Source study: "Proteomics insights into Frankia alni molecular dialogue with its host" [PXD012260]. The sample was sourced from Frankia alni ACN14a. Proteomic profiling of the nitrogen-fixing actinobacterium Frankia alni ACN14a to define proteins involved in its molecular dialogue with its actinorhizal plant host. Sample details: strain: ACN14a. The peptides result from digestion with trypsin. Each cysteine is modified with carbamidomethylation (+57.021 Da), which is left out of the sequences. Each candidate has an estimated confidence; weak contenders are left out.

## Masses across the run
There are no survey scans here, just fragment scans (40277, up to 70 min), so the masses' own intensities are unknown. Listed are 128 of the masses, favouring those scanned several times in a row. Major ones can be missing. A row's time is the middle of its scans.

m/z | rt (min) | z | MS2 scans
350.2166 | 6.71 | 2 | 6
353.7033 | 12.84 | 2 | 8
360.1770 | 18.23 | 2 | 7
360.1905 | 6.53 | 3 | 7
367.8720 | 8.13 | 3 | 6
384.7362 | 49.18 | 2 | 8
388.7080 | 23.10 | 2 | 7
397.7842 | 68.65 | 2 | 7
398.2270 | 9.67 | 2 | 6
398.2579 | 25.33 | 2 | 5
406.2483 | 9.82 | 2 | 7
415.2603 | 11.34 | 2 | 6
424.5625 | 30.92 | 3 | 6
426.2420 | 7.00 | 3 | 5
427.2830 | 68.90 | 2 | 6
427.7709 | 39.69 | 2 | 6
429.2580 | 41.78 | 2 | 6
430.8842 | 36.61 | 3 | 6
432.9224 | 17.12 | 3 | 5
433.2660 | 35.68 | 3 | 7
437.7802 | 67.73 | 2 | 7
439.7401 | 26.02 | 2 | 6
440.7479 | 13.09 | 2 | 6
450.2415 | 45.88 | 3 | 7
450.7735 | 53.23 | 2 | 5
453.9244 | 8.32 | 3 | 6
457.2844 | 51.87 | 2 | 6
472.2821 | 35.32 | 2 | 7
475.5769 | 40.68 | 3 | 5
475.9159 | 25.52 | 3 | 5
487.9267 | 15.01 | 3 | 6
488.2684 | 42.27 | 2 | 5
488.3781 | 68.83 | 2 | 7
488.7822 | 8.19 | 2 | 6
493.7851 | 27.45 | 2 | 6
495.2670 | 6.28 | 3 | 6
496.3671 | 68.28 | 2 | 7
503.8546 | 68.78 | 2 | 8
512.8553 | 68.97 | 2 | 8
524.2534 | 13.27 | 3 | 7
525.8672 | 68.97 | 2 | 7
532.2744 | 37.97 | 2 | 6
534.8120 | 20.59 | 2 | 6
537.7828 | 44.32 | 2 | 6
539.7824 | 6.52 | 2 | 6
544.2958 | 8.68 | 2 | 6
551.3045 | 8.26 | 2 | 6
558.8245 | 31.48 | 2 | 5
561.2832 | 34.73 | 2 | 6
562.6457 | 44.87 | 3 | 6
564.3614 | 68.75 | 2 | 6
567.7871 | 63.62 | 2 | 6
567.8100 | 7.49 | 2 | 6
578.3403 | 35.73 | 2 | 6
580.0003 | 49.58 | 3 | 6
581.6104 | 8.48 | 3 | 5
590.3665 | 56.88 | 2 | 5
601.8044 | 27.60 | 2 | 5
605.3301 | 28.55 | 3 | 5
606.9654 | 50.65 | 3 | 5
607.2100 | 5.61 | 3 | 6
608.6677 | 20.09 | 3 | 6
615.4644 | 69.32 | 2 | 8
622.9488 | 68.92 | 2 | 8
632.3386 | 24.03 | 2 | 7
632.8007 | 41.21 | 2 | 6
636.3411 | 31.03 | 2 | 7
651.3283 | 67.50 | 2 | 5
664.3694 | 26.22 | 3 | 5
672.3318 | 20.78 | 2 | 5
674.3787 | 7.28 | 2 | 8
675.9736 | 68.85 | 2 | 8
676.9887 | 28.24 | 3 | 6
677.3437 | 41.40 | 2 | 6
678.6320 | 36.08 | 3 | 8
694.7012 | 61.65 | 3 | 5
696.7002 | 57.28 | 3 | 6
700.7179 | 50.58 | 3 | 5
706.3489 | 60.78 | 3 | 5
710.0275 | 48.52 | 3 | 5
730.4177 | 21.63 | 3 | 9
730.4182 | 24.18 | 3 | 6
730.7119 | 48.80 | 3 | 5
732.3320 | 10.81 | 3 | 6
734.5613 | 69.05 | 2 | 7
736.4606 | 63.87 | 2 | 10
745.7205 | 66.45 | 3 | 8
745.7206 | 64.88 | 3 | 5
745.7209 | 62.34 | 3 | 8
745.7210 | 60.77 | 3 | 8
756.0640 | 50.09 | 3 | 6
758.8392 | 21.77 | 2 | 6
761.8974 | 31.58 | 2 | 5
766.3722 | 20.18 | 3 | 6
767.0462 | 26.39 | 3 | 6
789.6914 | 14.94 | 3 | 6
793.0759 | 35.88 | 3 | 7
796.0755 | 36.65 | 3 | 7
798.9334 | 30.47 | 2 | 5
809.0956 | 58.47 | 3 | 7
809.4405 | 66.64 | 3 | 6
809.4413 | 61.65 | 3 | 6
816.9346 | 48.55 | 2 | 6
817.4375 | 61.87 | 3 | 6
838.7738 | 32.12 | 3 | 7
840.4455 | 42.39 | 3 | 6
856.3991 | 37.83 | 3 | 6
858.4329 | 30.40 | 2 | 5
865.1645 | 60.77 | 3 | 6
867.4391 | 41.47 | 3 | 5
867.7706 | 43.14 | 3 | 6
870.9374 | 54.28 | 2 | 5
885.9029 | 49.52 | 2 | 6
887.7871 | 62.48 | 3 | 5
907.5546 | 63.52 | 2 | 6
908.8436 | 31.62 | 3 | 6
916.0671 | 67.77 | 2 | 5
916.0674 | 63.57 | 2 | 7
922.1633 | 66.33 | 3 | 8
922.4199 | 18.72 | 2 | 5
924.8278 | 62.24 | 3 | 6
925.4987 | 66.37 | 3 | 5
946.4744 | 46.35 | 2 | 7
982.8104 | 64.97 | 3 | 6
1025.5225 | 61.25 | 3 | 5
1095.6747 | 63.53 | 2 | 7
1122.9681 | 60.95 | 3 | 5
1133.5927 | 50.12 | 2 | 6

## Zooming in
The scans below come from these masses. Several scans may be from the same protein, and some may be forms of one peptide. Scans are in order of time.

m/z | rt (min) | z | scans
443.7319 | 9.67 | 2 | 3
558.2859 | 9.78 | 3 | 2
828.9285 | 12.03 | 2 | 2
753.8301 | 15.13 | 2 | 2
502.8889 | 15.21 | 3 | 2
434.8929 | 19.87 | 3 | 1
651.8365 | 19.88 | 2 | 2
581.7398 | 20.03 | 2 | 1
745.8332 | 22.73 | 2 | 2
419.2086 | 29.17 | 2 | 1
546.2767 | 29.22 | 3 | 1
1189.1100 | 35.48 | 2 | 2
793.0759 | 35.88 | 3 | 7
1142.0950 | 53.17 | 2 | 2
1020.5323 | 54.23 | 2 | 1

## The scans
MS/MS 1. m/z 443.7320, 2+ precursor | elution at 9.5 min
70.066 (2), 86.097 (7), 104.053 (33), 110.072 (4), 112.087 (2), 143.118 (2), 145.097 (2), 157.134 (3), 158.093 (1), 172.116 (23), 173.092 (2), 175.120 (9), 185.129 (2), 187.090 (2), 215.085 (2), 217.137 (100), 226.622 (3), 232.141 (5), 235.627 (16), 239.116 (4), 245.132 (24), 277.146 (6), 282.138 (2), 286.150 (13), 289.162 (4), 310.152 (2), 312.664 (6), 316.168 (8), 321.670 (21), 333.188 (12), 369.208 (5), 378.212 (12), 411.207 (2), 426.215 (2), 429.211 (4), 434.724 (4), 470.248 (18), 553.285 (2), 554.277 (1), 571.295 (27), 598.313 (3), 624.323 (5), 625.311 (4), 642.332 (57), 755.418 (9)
Peak assignments: y1+ 175.12, y2+ 232.14, y3+ 333.19, y4+ 470.25, y4++ 235.63, y5+ 571.30, y5++ 286.15, y6+ 642.33, y6++ 321.67, y7+ 755.42, y7++ 378.21, b2+ 245.13, b3+ 316.17, b5+ 554.28, y1-NH3+ 158.09, y4-H2O++ 226.62, y5-H2O+ 553.29, y5-H2O++ 277.15, y6-H2O+ 624.32, y6-NH3+ 625.31, y6-H2O++ 312.66, y7-H2O++ 369.21, a2+ 217.14, prec-H2O++ 434.72, internal AT-CO 145.10, internal LA-CO 157.13, internal AT 173.09, internal LA 185.13, internal TH 239.12, internal ATH 310.15, imm(L/I) 86.10, imm(M) 104.05, imm(H) 110.07, imm(R-NH3) 112.09
Peptide candidates: {"MLATHTGR": "near certain"}
Protein: ATP-dependent Clp protease proteolytic subunit (clpP, Q0RPH2)

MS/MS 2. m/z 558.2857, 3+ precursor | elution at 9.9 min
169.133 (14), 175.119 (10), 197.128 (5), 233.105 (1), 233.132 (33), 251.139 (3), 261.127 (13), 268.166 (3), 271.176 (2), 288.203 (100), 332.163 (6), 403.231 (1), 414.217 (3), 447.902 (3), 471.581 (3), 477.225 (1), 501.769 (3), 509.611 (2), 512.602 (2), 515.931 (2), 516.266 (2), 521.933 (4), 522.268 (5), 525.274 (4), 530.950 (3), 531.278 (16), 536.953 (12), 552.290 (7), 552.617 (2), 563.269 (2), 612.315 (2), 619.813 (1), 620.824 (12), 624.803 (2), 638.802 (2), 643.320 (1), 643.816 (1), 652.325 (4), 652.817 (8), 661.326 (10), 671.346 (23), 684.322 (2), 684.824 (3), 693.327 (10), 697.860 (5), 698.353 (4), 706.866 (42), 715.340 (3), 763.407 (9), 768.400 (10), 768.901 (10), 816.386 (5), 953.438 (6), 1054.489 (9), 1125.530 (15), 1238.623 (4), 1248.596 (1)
Peak assignments: y1+ 175.12, y2+ 288.20, y3+ 403.23, y8++ 501.77, y9++ 552.29, y10++ 620.82, y11++ 671.35, y11+++ 447.90, y12++ 706.87, y12+++ 471.58, y13++ 763.41, b2+ 261.13, b3+ 332.16, b12++ 693.33, y2-NH3+ 271.18, y10-NH3++ 612.32, y12-H2O++ 697.86, y12-NH3++ 698.35, b2-CH4SO+ 197.13, b3-CH4SO+ 268.17, b12-H2O++ 684.32, a2+ 233.13, prec-CH4SO+++ 536.95, b12-H2O++ isotope 684.82
Peptide candidates: {"M[Oxidation]LATHTGRKEEDIR": "near certain"}
Protein: ATP-dependent Clp protease proteolytic subunit (clpP, Q0RPH2)

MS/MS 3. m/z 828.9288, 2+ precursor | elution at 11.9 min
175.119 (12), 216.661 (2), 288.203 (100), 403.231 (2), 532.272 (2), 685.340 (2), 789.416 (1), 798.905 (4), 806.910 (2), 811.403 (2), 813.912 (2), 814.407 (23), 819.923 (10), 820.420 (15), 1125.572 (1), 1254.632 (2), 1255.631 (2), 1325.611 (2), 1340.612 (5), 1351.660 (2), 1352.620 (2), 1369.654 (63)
Relative to scan 2, this peptide measures about 15.99 Da lighter. Recurring here: that scan's y1+, y2+ and y3+. Moved by the same mass, divided by the ion's charge: that scan's b12++ to 685.34.
Peak assignments: y1+ 175.12, y2+ 288.20, y3+ 403.23, y4+ 532.27, y6+ 789.42, b10+ 1125.57, b11+ 1254.63, b12+ 1369.65, b12++ 685.34, b12-H2O+ 1351.66, b12-NH3+ 1352.62, prec-H2O++ 819.92, prec-NH3++ 820.42, b11+ isotope 1255.63
Peptide candidates: {"MLATHTGRKEEDIR": "very likely"}
Protein: ATP-dependent Clp protease proteolytic subunit (clpP, Q0RPH2)

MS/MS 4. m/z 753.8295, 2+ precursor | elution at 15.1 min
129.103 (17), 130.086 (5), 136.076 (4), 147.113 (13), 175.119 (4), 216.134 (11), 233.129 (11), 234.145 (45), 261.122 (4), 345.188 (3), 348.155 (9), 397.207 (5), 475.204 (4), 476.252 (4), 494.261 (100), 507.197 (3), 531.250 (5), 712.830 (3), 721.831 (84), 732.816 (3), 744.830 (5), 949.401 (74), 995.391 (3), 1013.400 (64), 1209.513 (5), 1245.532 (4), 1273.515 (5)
Peak assignments: y1+ 147.11, y2+ 234.15, y3+ 397.21, y4+ 494.26, b3+ 345.19, b5+ 531.25, b9+ 1013.40, b9++ 507.20, b11+ 1273.52, y1-H2O+ 129.10, y1-NH3+ 130.09, y2-H2O+ 216.13, y4-H2O+ 476.25, b9-CH4SO+ 949.40, b9-H2O+ 995.39, b11-CH4SO+ 1209.51, prec-CH4SO++ 721.83, prec-H2O++ 744.83, internal PY-CO 233.13, internal PY 261.12, internal PYS 348.16, imm(Y) 136.08
Peptide candidates: {"TSRGEYGM[Oxidation]DPYSK": "near certain"}
Protein: ATP-dependent Clp protease proteolytic subunit (clpP, Q0RPH2)

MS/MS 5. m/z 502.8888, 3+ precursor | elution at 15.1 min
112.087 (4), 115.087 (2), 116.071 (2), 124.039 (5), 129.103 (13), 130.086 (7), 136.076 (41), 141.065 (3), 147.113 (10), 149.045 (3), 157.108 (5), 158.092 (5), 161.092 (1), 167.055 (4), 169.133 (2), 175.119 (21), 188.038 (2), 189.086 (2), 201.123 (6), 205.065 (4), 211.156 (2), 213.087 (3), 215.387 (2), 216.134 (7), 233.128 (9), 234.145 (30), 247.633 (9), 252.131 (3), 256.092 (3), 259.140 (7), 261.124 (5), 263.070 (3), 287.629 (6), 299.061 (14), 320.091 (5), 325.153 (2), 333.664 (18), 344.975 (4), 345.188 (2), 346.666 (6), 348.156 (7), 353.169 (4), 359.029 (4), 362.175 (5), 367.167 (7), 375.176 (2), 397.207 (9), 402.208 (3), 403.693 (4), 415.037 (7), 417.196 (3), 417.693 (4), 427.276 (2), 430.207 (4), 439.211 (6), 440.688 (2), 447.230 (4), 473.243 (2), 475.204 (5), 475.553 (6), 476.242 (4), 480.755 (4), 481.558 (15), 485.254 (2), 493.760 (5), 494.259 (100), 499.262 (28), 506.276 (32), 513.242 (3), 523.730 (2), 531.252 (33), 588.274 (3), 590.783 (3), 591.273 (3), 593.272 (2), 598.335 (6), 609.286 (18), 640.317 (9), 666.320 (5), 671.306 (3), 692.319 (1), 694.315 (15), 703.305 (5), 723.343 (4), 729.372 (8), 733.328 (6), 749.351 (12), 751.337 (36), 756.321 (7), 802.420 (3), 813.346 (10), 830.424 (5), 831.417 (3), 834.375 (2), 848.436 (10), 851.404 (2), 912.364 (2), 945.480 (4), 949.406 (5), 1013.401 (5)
The same neutral mass as scan 4, in a different charge state and at about the same time. Shared peaks include scan 4's b3+, b5+, b9+, y1+, y2+, y3+ and y4+.
Peak assignments: y1+ 147.11, y2+ 234.15, y3+ 397.21, y4+ 494.26, y4++ 247.63, y5+ 609.29, y6+ 756.32, y7+ 813.35, y12++ 703.31, b2+ 189.09, b3+ 345.19, b4+ 402.21, b5+ 531.25, b6+ 694.32, b7+ 751.34, b9+ 1013.40, y1-H2O+ 129.10, y1-NH3+ 130.09, y2-H2O+ 216.13, y5-H2O+ 591.27, y12-CH4SO++ 671.31, b5-H2O+ 513.24, b7-H2O+ 733.33, b7-H2O++ 367.17, b8-CH4SO+ 834.38, b8-H2O++ 440.69, b9-CH4SO+ 949.41, a2+ 161.09, a6+ 666.32, a7+ 723.34, prec-CH4SO+++ 481.56, internal GM[Oxidation] 205.07, internal DP 213.09, internal PY-CO 233.13, internal PY 261.12, internal M[Oxidation]D 263.07, internal GM[Oxidation]D 320.09, internal PYS 348.16, internal SRGE 430.21, imm(R-NH3) 112.09, imm(Y) 136.08
Peptide candidates: {"TSRGEYGM[Oxidation]DPYSK": "near certain"}
Protein: ATP-dependent Clp protease proteolytic subunit (clpP, Q0RPH2)

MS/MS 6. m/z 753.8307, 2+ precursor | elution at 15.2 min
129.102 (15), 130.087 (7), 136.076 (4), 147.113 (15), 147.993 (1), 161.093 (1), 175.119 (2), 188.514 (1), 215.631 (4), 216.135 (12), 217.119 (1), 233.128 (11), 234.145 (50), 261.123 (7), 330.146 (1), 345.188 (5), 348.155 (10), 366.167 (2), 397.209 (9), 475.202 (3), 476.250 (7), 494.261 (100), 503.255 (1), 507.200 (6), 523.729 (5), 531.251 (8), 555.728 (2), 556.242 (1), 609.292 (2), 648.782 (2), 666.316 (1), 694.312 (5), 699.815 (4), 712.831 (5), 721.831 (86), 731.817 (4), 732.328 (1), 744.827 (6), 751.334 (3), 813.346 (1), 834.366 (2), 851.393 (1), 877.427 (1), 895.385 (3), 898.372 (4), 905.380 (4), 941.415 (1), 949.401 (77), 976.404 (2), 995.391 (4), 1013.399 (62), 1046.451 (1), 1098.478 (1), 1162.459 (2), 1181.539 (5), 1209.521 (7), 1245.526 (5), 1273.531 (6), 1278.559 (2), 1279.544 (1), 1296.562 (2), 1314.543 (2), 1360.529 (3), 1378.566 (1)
The same neutral mass as scan 5, at another charge and at about the same time. The peaks in common include scan 5's b7+, b9+, y1+, y2+, y3+, y4+, y5+ and y7+.
Peak assignments: y1+ 147.11, y2+ 234.15, y3+ 397.21, y4+ 494.26, y5+ 609.29, y7+ 813.35, y8+ 976.40, y10+ 1162.46, b3+ 345.19, b5+ 531.25, b6+ 694.31, b7+ 751.33, b8+ 898.37, b9+ 1013.40, b9++ 507.20, b10++ 555.73, b11+ 1273.53, b12+ 1360.53, y1-H2O+ 129.10, y1-NH3+ 130.09, y2-H2O+ 216.14, y2-NH3+ 217.12, y4-H2O+ 476.25, y10-CH4SO+ 1098.48, b9-CH4SO+ 949.40, b9-H2O+ 995.39, b10-CH4SO+ 1046.45, b11-CH4SO+ 1209.52, a2+ 161.09, a5+ 503.26, a6+ 666.32, a11+ 1245.53, prec-CH4SO++ 721.83, prec-H2O++ 744.83, internal PY-CO 233.13, internal PY 261.12, internal PYS-H2O 330.15, internal PYS 348.16, imm(Y) 136.08
Peptide candidates: {"TSRGEYGM[Oxidation]DPYSK": "near certain"}
Protein: ATP-dependent Clp protease proteolytic subunit (clpP, Q0RPH2)

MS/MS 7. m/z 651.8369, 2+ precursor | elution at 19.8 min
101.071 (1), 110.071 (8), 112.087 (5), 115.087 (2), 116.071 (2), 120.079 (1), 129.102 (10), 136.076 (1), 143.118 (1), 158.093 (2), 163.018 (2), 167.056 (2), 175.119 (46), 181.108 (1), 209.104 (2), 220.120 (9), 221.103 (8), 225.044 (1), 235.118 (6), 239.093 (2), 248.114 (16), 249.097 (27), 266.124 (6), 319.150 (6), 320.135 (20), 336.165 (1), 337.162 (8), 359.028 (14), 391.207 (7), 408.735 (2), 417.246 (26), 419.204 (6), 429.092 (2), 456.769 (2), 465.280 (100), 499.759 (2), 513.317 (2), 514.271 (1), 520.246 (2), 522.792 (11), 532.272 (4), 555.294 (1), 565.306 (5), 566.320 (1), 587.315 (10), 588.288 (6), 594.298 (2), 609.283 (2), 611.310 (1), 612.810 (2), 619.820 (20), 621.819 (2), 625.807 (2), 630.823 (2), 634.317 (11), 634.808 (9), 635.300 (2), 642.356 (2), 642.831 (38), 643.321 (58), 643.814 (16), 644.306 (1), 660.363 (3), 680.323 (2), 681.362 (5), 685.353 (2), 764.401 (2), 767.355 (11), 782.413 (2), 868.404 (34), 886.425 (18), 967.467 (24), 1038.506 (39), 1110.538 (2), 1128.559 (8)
Peak assignments: y1+ 175.12, y3+ 417.25, y4+ 532.27, y5+ 660.36, y6++ 408.74, y7++ 465.28, y8++ 522.79, y9++ 587.32, b7+ 886.43, b9+ 1128.56, y1-NH3+ 158.09, y5-H2O+ 642.36, y7-NH3++ 456.77, b9-H2O+ 1110.54, prec-H2O++ 642.83, prec-NH3++ 643.32, internal DIRK 513.32, imm(R-NH3) 112.09
Peptide candidates: {"EEDIRKDIER": "near certain"}
Protein: ATP-dependent Clp protease proteolytic subunit (clpP, Q0RPH2)
Further peaks fit a co-eluting peptide: QHAVTSAAMMTR/2 at m/z 652.32, with b2+ 266.12, b3+ 337.16, y5+ 609.28, y6+ 680.32, y7+ 767.36, y8+ 868.40, y9+ 967.47, y10+ 1038.51

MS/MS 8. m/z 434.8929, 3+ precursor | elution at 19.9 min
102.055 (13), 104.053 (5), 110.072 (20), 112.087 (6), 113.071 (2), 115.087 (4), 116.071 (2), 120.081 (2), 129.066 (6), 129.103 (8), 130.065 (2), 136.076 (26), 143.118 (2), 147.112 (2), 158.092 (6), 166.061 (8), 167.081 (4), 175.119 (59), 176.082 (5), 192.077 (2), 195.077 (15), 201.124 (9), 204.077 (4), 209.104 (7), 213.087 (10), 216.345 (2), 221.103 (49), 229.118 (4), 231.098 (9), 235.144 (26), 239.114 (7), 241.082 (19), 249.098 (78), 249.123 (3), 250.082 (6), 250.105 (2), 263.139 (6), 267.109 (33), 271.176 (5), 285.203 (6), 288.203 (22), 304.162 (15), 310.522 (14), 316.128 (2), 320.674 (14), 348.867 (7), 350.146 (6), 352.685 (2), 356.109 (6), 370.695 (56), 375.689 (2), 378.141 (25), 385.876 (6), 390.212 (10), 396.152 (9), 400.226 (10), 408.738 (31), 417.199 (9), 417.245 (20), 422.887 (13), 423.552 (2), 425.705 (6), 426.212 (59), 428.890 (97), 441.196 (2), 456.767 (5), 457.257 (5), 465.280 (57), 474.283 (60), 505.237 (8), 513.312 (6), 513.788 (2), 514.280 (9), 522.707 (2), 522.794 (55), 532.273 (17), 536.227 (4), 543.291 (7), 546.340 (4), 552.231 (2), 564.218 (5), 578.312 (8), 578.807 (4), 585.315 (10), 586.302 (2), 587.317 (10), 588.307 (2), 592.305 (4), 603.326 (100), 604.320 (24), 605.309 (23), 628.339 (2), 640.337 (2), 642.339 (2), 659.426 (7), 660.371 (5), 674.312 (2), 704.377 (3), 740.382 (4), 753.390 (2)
The same neutral mass as scan 7, in a different charge state and at about the same time. The peaks in common include scan 7's y1+, y3+, y4+, y5+, y6++, y7++, y8++ and y9++.
Peak assignments: y1+ 175.12, y2+ 304.16, y3+ 417.25, y4+ 532.27, y5+ 660.37, y6++ 408.74, y7++ 465.28, y7+++ 310.52, y8++ 522.79, y8+++ 348.87, y9++ 587.32, y1-NH3+ 158.09, y7-NH3++ 456.77, y8-H2O++ 513.79, y8-NH3++ 514.28, y9-H2O++ 578.31, y9-NH3++ 578.81, b2-H2O+ 241.08, b3-H2O+ 356.11, b6-H2O+ 753.39, a1+ 102.06, a2+ 231.10, prec-H2O+++ 428.89, internal DIRK 513.31, imm(R-NH3) 112.09
Peptide candidates: {"EEDIRKDIER": "near certain"}
Protein: ATP-dependent Clp protease proteolytic subunit (clpP, Q0RPH2)

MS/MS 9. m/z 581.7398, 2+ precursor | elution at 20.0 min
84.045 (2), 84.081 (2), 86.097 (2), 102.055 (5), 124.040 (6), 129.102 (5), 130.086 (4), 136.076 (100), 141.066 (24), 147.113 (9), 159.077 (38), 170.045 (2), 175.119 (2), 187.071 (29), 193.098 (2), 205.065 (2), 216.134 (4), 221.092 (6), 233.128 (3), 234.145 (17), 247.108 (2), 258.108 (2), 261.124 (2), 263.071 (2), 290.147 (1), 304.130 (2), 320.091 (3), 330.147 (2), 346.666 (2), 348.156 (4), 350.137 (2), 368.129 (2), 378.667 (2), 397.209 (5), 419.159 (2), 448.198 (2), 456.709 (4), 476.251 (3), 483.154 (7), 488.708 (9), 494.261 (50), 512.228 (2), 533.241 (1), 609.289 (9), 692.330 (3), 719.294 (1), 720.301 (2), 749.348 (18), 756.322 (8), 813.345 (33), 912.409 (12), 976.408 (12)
Compared with scan 4, this peptide measures about 344.18 Da lighter. Recurring here: that scan's y1+, y2+, y3+ and y4+. Shifted by that mass: scan 4's b5+ to 187.07 (b2+ here).
Peak assignments: y1+ 147.11, y2+ 234.15, y3+ 397.21, y4+ 494.26, y5+ 609.29, y6+ 756.32, y6++ 378.67, y7+ 813.35, y8+ 976.41, y8++ 488.71, b2+ 187.07, b3+ 350.14, y1-H2O+ 129.10, y1-NH3+ 130.09, y2-H2O+ 216.13, y4-H2O+ 476.25, y6-CH4SO+ 692.33, y6-CH4SO++ 346.67, y7-CH4SO+ 749.35, y8-CH4SO+ 912.41, y8-CH4SO++ 456.71, a2+ 159.08, internal YG-CO 193.10, internal GM[Oxidation] 205.07, internal YG 221.09, internal PY-CO 233.13, internal PY 261.12, internal M[Oxidation]D 263.07, internal GM[Oxidation]D 320.09, internal PYS-H2O 330.15, internal PYS 348.16, internal YGM[Oxidation] 368.13, internal YGM[Oxidation]D 483.15, imm(E-H2O) 84.05, imm(K-NH3) 84.08, imm(E) 102.06, imm(Y) 136.08
Peptide candidates: {"GEYGM[Oxidation]DPYSK": "near certain"}
Protein: ATP-dependent Clp protease proteolytic subunit (clpP, Q0RPH2)

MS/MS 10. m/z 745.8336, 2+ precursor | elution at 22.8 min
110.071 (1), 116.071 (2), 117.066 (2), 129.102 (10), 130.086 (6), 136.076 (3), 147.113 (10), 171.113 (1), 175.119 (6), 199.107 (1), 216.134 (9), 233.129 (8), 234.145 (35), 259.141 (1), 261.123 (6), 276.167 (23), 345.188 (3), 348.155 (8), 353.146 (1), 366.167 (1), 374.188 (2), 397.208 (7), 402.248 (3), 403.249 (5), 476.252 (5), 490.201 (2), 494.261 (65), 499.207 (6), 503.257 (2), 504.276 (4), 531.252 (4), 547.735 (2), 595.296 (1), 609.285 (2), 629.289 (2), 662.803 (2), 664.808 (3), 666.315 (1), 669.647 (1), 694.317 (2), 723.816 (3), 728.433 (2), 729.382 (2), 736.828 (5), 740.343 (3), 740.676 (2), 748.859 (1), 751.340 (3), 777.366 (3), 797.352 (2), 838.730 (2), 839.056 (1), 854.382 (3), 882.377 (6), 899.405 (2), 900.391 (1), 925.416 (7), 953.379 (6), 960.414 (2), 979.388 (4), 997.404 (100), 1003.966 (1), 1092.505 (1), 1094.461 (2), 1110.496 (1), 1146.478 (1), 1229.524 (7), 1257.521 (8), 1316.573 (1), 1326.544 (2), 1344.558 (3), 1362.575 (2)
Relative to scan 4, this peptide measures about 15.99 Da lighter. Recurring here: scan 4's b3+, b5+, y1+, y2+, y3+ and y4+. Shifted by that mass, divided by the ion's charge: that scan's b9+ to 997.40, b9++ to 499.21, b11+ to 1257.52.
Peak assignments: y1+ 147.11, y2+ 234.15, y3+ 397.21, y4+ 494.26, y5+ 609.29, y7+ 797.35, y8+ 960.41, y10+ 1146.48, b3+ 345.19, b5+ 531.25, b6+ 694.32, b7+ 751.34, b8+ 882.38, b9+ 997.40, b9++ 499.21, b10+ 1094.46, b10++ 547.74, b11+ 1257.52, b12+ 1344.56, y1-H2O+ 129.10, y1-NH3+ 130.09, y2-H2O+ 216.13, y4-H2O+ 476.25, b9-H2O+ 979.39, b9-H2O++ 490.20, b12-H2O+ 1326.54, a5+ 503.26, a8+ 854.38, a11+ 1229.52, prec-H2O++ 736.83, internal PY-CO 233.13, internal PY 261.12, internal PYS 348.16, imm(Y) 136.08
Peptide candidates: {"TSRGEYGMDPYSK": "near certain"}
Protein: ATP-dependent Clp protease proteolytic subunit (clpP, Q0RPH2)

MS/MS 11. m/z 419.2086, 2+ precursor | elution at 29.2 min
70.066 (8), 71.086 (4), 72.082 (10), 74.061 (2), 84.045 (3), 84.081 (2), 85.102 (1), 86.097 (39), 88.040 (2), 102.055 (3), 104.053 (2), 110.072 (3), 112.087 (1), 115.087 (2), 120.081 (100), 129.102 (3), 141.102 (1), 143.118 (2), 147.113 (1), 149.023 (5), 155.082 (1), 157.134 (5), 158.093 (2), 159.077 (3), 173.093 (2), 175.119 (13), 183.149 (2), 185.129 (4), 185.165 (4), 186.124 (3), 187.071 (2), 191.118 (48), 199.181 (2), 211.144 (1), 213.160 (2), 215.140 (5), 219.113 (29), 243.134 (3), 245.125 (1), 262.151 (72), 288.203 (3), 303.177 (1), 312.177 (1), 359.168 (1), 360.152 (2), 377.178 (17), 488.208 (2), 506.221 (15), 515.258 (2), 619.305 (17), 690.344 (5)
Peak assignments: y1+ 175.12, y2+ 262.15, y3+ 377.18, y4+ 506.22, y5+ 619.31, y6+ 690.34, b2+ 219.11, y1-NH3+ 158.09, y2-NH3+ 245.13, y3-H2O+ 359.17, y3-NH3+ 360.15, y4-H2O+ 488.21, a2+ 191.12, internal AL-CO 157.13, internal AL 185.13, internal LE-CO 215.14, internal LE 243.13, imm(E-H2O) 84.05, imm(L/I) 86.10, imm(E) 102.06, imm(R-NH3) 112.09, imm(F) 120.08
Peptide candidates: {"FALEN[Deamidated]SR": "near certain"}
Protein: ATP-dependent Clp protease proteolytic subunit (clpP, Q0RPH2)

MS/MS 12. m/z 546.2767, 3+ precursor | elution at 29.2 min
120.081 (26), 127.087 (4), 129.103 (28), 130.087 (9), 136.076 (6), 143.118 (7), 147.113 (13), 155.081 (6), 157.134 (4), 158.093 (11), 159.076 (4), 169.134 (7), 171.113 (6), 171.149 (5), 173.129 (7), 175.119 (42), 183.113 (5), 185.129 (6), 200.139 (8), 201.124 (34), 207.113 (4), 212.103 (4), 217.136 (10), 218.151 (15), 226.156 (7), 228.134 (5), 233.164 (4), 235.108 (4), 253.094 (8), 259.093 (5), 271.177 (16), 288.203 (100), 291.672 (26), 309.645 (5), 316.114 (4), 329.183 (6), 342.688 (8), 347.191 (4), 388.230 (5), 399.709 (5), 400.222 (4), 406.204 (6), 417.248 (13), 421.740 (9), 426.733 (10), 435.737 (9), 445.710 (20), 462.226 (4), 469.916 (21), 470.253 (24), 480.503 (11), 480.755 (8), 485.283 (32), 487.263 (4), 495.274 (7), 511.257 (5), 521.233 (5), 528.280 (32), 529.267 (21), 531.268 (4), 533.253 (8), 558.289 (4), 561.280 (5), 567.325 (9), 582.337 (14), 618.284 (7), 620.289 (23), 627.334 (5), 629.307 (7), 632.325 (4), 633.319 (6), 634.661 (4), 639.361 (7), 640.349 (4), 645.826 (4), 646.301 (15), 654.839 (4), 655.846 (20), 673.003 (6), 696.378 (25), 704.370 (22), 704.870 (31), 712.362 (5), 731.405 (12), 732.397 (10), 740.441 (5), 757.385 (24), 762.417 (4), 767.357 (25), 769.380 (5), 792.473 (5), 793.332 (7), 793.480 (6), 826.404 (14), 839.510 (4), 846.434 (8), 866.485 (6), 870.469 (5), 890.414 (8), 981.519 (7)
Peak assignments: y1+ 147.11, y2+ 218.15, y3+ 347.19, y4+ 462.23, y5+ 533.25, y6+ 620.29, y7+ 767.36, y12++ 704.87, b6+ 757.39, b7+ 870.47, b7++ 435.74, b11++ 645.83, y1-H2O+ 129.10, y1-NH3+ 130.09, y2-H2O+ 200.14, y3-H2O+ 329.18, b7-H2O++ 426.73, a2+ 201.12, internal ADE 316.11, imm(F) 120.08
Peptide candidates: {"DIERDKIFSADEAK": "near certain"}
Protein: ATP-dependent Clp protease proteolytic subunit (clpP, Q0RPH2)
Further peaks fit a co-eluting peptide: GGLPGGSKDGLGGPPGGRV/3 at m/z 545.62, with b3+ 228.13, y4+ 388.23, y5+ 485.28, y6+ 582.34, y7+ 639.36, y8+ 696.38, b9+ 769.38, b10+ 826.40, y10+ 866.49, y11+ 981.52

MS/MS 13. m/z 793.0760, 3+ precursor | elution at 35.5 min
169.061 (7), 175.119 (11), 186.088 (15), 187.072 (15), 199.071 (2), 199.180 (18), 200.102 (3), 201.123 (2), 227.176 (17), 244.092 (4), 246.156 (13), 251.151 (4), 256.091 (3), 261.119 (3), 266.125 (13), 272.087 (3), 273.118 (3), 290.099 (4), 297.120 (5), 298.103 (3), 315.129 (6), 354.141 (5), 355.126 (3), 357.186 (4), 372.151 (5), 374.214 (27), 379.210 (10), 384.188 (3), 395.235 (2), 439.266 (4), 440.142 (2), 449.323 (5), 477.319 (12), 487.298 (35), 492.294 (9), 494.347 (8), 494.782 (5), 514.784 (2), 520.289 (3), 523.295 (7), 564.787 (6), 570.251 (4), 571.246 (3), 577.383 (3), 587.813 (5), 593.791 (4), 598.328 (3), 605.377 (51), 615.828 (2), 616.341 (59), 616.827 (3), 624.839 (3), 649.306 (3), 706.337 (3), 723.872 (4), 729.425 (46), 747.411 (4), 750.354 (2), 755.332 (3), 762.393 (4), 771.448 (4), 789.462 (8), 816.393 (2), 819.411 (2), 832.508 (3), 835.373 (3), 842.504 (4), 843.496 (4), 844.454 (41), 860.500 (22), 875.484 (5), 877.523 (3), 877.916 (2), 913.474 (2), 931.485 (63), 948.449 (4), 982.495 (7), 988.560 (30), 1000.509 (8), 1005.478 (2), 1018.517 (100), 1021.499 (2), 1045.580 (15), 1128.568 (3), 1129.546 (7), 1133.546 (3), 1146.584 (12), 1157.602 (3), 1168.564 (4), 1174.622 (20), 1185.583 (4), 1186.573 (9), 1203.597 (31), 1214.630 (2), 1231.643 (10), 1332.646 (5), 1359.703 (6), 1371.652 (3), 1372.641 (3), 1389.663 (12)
Peak assignments: y1+ 175.12, y2+ 246.16, y3+ 374.21, y4+ 487.30, y5+ 616.34, y6+ 729.43, y7+ 844.45, y8+ 931.49, y9+ 1018.52, y10+ 1146.58, y11+ 1203.60, y12+ 1332.65, y13+ 1389.66, b2+ 227.18, b4+ 477.32, b5+ 605.38, b7+ 789.46, b7++ 395.24, b8+ 860.50, b9+ 988.56, b9++ 494.78, b10+ 1045.58, b10++ 523.30, b11+ 1174.62, b11++ 587.81, b12+ 1231.64, b13+ 1359.70, b14++ 723.87, y3-NH3+ 357.19, y5-H2O+ 598.33, y8-H2O+ 913.47, y9-H2O+ 1000.51, y10-H2O+ 1128.57, y10-NH3+ 1129.55, y10-H2O++ 564.79, y11-H2O+ 1185.58, y11-NH3+ 1186.57, y11-NH3++ 593.79, y13-H2O+ 1371.65, y13-NH3+ 1372.64, y14-H2O++ 750.35, y17-H2O++ 877.92, b7-H2O+ 771.45, b10-NH3++ 514.78, b11-NH3+ 1157.60, b16-NH3++ 816.39, a2+ 199.18, a4+ 449.32, a5+ 577.38, a8+ 832.51, internal GE-H2O 169.06, internal QG 186.09, internal GE 187.07, internal AQ 200.10, internal GEG 244.09, internal IH 251.15, internal HQ 266.13, internal SSD-H2O 272.09, internal GQS 273.12, internal SSD 290.10, internal QGE-H2O 297.12, internal QGE 315.13, internal QGEG 372.15, internal IHQ 379.21, internal QPSA 384.19, internal LIHQ 492.29, internal PSAQGE 570.25
Peptide candidates: {"ILIHQPSAQGEGQSSDIEIQAR": "likely", "ILIHQPSAQGEGQSSDLEIQAR": "long shot"}
The I/L forms fit the peaks equally well.
Protein: ATP-dependent Clp protease proteolytic subunit (clpP, Q0RPH2)

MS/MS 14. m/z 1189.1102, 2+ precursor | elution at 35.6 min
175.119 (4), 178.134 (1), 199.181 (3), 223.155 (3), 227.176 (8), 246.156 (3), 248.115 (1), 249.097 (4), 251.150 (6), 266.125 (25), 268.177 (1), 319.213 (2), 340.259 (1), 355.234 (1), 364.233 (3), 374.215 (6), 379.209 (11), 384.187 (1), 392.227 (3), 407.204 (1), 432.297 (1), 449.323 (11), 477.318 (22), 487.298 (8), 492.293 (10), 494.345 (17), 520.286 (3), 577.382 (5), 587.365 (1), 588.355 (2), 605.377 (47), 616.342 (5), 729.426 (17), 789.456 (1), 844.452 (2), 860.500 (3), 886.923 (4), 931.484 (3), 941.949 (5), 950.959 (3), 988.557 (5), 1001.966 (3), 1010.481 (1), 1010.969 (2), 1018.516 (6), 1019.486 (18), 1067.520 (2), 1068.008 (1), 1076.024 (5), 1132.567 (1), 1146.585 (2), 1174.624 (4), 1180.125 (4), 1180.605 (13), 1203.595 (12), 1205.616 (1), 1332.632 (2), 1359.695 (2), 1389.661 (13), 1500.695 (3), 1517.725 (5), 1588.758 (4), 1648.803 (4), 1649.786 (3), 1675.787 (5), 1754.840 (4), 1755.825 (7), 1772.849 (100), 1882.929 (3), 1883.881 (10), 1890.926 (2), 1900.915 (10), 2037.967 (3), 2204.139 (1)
Peak assignments: y1+ 175.12, y2+ 246.16, y3+ 374.22, y4+ 487.30, y5+ 616.34, y6+ 729.43, y7+ 844.45, y8+ 931.48, y9+ 1018.52, y10+ 1146.59, y11+ 1203.60, y12+ 1332.63, y13+ 1389.66, y14+ 1517.73, y15+ 1588.76, y16+ 1675.79, y17+ 1772.85, y17++ 886.92, y18+ 1900.92, y18++ 950.96, y19+ 2037.97, y19++ 1019.49, y20++ 1076.02, y21++ 1132.57, b2+ 227.18, b3+ 340.26, b4+ 477.32, b5+ 605.38, b7+ 789.46, b8+ 860.50, b9+ 988.56, b11+ 1174.62, b13+ 1359.70, b16+ 1648.80, b18+ 1890.93, y14-NH3+ 1500.70, y17-H2O+ 1754.84, y17-NH3+ 1755.83, y18-NH3+ 1883.88, y18-H2O++ 941.95, y19-H2O++ 1010.48, y19-NH3++ 1010.97, y20-NH3++ 1067.52, b5-H2O+ 587.37, b5-NH3+ 588.36, a2+ 199.18, a4+ 449.32, a5+ 577.38, prec-NH3++ 1180.61, internal IH-CO 223.16, internal IH 251.15, internal HQ 266.13, internal LIH 364.23, internal IHQ 379.21, internal QPSA 384.19, internal LIHQ 492.29
Peptide candidates: {"ILIHQPSAQGEGQSSDIEIQAR": "likely", "ILIHQPSAQGEGQSSDLEIQAR": "long shot"}
The I/L forms fit the peaks equally well.
Protein: ATP-dependent Clp protease proteolytic subunit (clpP, Q0RPH2)

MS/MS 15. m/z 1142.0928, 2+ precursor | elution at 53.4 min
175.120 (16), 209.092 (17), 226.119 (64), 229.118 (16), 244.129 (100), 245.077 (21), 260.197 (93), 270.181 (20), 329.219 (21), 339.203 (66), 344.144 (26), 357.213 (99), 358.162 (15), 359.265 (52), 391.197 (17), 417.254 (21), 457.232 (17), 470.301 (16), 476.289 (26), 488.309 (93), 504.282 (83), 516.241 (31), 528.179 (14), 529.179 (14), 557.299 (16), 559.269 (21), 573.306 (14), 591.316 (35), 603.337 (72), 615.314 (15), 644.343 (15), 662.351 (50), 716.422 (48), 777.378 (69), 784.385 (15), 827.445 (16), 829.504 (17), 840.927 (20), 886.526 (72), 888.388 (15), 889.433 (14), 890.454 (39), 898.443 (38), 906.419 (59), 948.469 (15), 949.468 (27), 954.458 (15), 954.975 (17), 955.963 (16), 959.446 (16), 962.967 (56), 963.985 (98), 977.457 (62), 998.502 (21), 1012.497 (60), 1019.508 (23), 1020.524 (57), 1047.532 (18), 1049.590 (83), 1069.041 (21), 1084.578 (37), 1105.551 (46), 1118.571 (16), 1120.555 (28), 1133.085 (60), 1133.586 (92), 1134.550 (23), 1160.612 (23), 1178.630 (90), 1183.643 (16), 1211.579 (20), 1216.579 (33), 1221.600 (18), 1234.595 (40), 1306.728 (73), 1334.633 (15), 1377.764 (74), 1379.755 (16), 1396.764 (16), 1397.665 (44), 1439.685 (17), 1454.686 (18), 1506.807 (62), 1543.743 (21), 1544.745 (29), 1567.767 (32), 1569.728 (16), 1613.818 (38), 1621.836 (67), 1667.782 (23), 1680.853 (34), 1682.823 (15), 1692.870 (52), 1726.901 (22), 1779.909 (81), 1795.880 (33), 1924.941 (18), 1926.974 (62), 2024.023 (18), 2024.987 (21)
Peak assignments: y2+ 260.20, y3+ 359.27, y4+ 488.31, y5+ 603.34, y6+ 716.42, y7+ 829.50, y8+ 886.53, y9+ 1049.59, y10+ 1178.63, y11+ 1306.73, y12+ 1377.76, y13+ 1506.81, y14+ 1621.84, y15+ 1692.87, y16+ 1779.91, y16++ 890.45, y17+ 1926.97, y17++ 963.99, y18++ 1020.52, y19++ 1084.58, b2+ 244.13, b3+ 357.21, b4+ 504.28, b5+ 591.32, b6+ 662.35, b7+ 777.38, b8+ 906.42, b9+ 977.46, b10+ 1105.55, b11+ 1234.60, b12+ 1397.67, b13+ 1454.69, b14+ 1567.77, b14++ 784.39, b15+ 1680.85, b15++ 840.93, b16+ 1795.88, b16++ 898.44, b17++ 962.97, b18++ 1012.50, b19++ 1069.04, y4-H2O+ 470.30, y10-H2O+ 1160.61, b2-H2O+ 226.12, b3-H2O+ 339.20, b5-H2O+ 573.31, b6-H2O+ 644.34, b9-H2O+ 959.45, b11-H2O+ 1216.58, b16-H2O++ 889.43, b17-NH3++ 954.46, a3+ 329.22, a4+ 476.29, a9+ 949.47, prec-H2O++ 1133.09, prec-NH3++ 1133.59, internal ID 229.12, internal DE 245.08, internal DEV 344.14, internal IDE 358.16, internal IDEV 457.23
Peptide candidates: {"DKIFSADEAKEYGLIDEVIK": "near certain"}
Protein: ATP-dependent Clp protease proteolytic subunit (clpP, Q0RPH2)

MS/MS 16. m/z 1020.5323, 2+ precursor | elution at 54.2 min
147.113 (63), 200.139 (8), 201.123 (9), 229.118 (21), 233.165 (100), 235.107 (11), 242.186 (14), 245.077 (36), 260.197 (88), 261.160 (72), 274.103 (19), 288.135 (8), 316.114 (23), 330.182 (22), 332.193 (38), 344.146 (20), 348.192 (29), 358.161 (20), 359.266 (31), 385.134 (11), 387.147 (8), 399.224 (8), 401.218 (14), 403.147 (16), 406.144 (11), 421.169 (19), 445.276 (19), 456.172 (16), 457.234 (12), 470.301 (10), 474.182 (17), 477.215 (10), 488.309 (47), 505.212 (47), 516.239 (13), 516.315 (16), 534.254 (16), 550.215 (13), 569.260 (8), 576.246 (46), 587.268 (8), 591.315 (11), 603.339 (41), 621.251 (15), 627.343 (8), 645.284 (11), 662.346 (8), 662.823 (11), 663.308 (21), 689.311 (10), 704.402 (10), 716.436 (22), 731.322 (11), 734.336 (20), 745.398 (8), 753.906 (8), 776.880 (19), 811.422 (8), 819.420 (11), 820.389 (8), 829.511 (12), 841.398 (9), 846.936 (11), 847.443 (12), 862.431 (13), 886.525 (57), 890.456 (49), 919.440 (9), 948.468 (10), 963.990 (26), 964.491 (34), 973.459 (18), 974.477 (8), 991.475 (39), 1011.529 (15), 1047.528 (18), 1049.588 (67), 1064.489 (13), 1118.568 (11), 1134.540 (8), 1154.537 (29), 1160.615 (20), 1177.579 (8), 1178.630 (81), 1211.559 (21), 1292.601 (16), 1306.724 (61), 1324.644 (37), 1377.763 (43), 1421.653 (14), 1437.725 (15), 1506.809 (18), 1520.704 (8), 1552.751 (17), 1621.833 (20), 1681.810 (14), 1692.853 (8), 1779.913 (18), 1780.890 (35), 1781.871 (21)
Compared with scan 15, the neutral mass is about 243.12 Da lighter. Recurring here: scan 15's y10+, y11+, y12+, y13+, y14+, y16+, y16++ and y17++. Shifted by that mass: that scan's b4+ to 261.16 (b2+ here), b5+ to 348.19 (b3+ here), b7+ to 534.25 (b5+ here), b9+ to 734.34 (b7+ here), b10+ to 862.43 (b8+ here).
Peak assignments: y1+ 147.11, y2+ 260.20, y3+ 359.27, y4+ 488.31, y5+ 603.34, y7+ 829.51, y8+ 886.53, y9+ 1049.59, y10+ 1178.63, y11+ 1306.72, y12+ 1377.76, y13+ 1506.81, y13++ 753.91, y14+ 1621.83, y14++ 811.42, y15++ 846.94, y16+ 1779.91, y16++ 890.46, y17++ 963.99, b2+ 261.16, b3+ 348.19, b5+ 534.25, b7+ 734.34, b8+ 862.43, b9+ 991.48, b10+ 1154.54, b11+ 1211.56, b12+ 1324.64, b12++ 662.82, b13+ 1437.73, b14+ 1552.75, b14++ 776.88, b15+ 1681.81, b15++ 841.40, y2-H2O+ 242.19, y4-H2O+ 470.30, y10-H2O+ 1160.62, y13-NH3++ 745.40, b3-H2O+ 330.18, b4-H2O+ 401.22, b6-H2O+ 645.28, b9-H2O+ 973.46, b10-NH3++ 569.26, a2+ 233.17, prec-H2O++ 1011.53, internal AK 200.14, internal ID-CO 201.12, internal ID 229.12, internal FS 235.11, internal DE 245.08, internal SAD 274.10, internal ADE 316.11, internal DEV 344.15, internal IDE 358.16, internal GLID 399.22, internal SADE 403.15, internal FSAD 421.17, y15++ isotope 847.44, y17++ isotope 964.49
Peptide candidates: {"IFSADEAKEYGLIDEVIK": "near certain"}
Protein: ATP-dependent Clp protease proteolytic subunit (clpP, Q0RPH2)

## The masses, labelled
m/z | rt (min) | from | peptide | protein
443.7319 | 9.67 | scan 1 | MLATHTGR | clpP
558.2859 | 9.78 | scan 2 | M[Oxidation]LATHTGRKEEDIR | clpP
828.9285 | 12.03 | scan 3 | MLATHTGRKEEDIR | clpP
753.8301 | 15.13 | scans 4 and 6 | TSRGEYGM[Oxidation]DPYSK | clpP
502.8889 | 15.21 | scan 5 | TSRGEYGM[Oxidation]DPYSK | clpP
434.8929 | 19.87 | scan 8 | EEDIRKDIER | clpP
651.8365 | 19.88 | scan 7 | EEDIRKDIER | clpP
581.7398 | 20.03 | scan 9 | GEYGM[Oxidation]DPYSK | clpP
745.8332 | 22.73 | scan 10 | TSRGEYGMDPYSK | clpP
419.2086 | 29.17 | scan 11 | FALEN[Deamidated]SR | clpP
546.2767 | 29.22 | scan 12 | DIERDKIFSADEAK | clpP
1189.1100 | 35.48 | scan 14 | ILIHQPSAQGEGQSSDIEIQAR (I or L uncertain) | clpP
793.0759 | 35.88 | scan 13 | ILIHQPSAQGEGQSSDIEIQAR (I or L uncertain) | clpP
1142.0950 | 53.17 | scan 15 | DKIFSADEAKEYGLIDEVIK | clpP
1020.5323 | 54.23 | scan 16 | IFSADEAKEYGLIDEVIK | clpP

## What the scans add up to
- Scans 1, 2, 3, 4, 5, 6, 7, 8, 9, 10, 11, 12, 13, 14, 15 and 16: 10 peptides of ATP-dependent Clp protease proteolytic subunit (clpP, Q0RPH2). These scans cover residues 35-47, 137-165 and 177-215 of its 226 residues.